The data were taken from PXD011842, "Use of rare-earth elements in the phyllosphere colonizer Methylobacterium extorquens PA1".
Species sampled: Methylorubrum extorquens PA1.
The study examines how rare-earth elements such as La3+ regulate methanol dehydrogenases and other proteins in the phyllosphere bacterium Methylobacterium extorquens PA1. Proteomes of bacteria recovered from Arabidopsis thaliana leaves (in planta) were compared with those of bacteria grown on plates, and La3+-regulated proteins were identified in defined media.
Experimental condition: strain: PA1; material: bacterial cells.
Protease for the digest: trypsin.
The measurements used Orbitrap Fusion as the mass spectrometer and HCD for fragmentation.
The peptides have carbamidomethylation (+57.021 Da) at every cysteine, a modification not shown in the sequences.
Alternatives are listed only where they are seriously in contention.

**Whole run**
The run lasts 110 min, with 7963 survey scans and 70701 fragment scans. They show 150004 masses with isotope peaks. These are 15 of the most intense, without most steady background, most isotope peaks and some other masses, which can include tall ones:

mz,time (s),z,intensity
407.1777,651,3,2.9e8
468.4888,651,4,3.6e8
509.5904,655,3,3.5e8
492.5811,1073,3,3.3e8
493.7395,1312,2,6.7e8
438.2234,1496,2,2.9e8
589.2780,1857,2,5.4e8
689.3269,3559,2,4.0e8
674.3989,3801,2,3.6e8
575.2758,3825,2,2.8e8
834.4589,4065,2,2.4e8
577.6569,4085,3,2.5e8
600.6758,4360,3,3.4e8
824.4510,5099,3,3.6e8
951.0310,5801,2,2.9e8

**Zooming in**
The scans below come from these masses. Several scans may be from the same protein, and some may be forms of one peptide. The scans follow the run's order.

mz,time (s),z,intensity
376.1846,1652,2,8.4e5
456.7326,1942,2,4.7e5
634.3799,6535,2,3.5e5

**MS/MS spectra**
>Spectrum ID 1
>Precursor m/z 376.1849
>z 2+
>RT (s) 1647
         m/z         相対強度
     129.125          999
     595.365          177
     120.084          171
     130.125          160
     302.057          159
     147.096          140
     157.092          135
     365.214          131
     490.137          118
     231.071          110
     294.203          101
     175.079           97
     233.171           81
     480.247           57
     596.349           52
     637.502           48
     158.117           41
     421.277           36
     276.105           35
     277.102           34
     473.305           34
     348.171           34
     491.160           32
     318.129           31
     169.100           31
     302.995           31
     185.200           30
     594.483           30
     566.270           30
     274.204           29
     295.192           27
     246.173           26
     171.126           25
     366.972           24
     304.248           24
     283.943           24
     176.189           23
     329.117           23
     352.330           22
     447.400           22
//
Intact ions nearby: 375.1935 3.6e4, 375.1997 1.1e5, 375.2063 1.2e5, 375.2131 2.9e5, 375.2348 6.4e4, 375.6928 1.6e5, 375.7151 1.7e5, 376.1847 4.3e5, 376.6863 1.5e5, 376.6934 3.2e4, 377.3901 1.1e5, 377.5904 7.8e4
Explained peaks: 365.21 (y3); 480.25 (y4); 157.09 (b2)
Rank 1: GVDDAFK
P(correct): 80%
Also possible: something else (20%)
From: Molybdate or tungstate transport (modB, A0A2N9AQE1, Methylorubrum extorquens), if the peptide is right

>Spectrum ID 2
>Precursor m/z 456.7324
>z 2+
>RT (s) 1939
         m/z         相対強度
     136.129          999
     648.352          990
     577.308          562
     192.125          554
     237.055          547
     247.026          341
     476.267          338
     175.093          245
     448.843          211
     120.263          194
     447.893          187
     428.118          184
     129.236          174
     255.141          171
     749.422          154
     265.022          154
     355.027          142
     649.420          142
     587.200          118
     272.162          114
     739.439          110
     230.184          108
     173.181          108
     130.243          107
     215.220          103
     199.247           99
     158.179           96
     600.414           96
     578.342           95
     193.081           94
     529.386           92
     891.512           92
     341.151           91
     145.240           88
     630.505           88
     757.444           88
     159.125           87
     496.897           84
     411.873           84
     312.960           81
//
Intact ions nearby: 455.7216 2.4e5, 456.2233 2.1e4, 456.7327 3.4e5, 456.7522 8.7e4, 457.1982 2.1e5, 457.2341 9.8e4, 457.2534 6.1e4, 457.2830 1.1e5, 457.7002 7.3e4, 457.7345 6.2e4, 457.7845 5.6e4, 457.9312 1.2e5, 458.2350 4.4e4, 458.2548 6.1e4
Explained peaks: 272.16 (y2); 476.27 (y4); 577.31 (y5); 648.35 (y6); 749.42 (y7); 255.14 (y2-NH3)
Rank 1: YTATGFPR
P(correct): 95%
Also possible: nothing close
From: Squalene--hopene cyclase (shc, A0A1S1NYH7, Methylorubrum extorquens)

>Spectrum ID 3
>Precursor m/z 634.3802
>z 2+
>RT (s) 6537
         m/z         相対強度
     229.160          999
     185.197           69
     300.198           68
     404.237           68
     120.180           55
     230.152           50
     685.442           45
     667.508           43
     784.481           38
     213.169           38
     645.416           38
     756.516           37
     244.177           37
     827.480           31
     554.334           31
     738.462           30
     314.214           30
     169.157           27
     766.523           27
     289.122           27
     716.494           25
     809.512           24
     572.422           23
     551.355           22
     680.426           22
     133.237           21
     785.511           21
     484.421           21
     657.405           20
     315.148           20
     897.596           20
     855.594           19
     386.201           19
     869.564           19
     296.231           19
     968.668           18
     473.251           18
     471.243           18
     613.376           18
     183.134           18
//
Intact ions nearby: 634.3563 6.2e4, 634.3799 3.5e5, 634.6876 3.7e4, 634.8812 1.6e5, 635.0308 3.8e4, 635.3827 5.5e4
Explained peaks: 229.16 (y2); 300.20 (y3); 314.21 (b3); 471.24 (int(LEEV))
Rank 1: LVTLEEVLAAPL
P(correct): 90%
Also possible: nothing close
From: Adenylate cyclase (BK022_22150, A0A1S1P031, Methylorubrum extorquens)

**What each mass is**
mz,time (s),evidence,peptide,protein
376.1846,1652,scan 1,GVDDAFK (uncertain),"modB, if the peptide is right"
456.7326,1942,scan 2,YTATGFPR,shc
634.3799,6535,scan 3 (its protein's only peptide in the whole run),LVTLEEVLAAPL,Adenylate cyclase (A0A1S1P031) (rests on one peptide)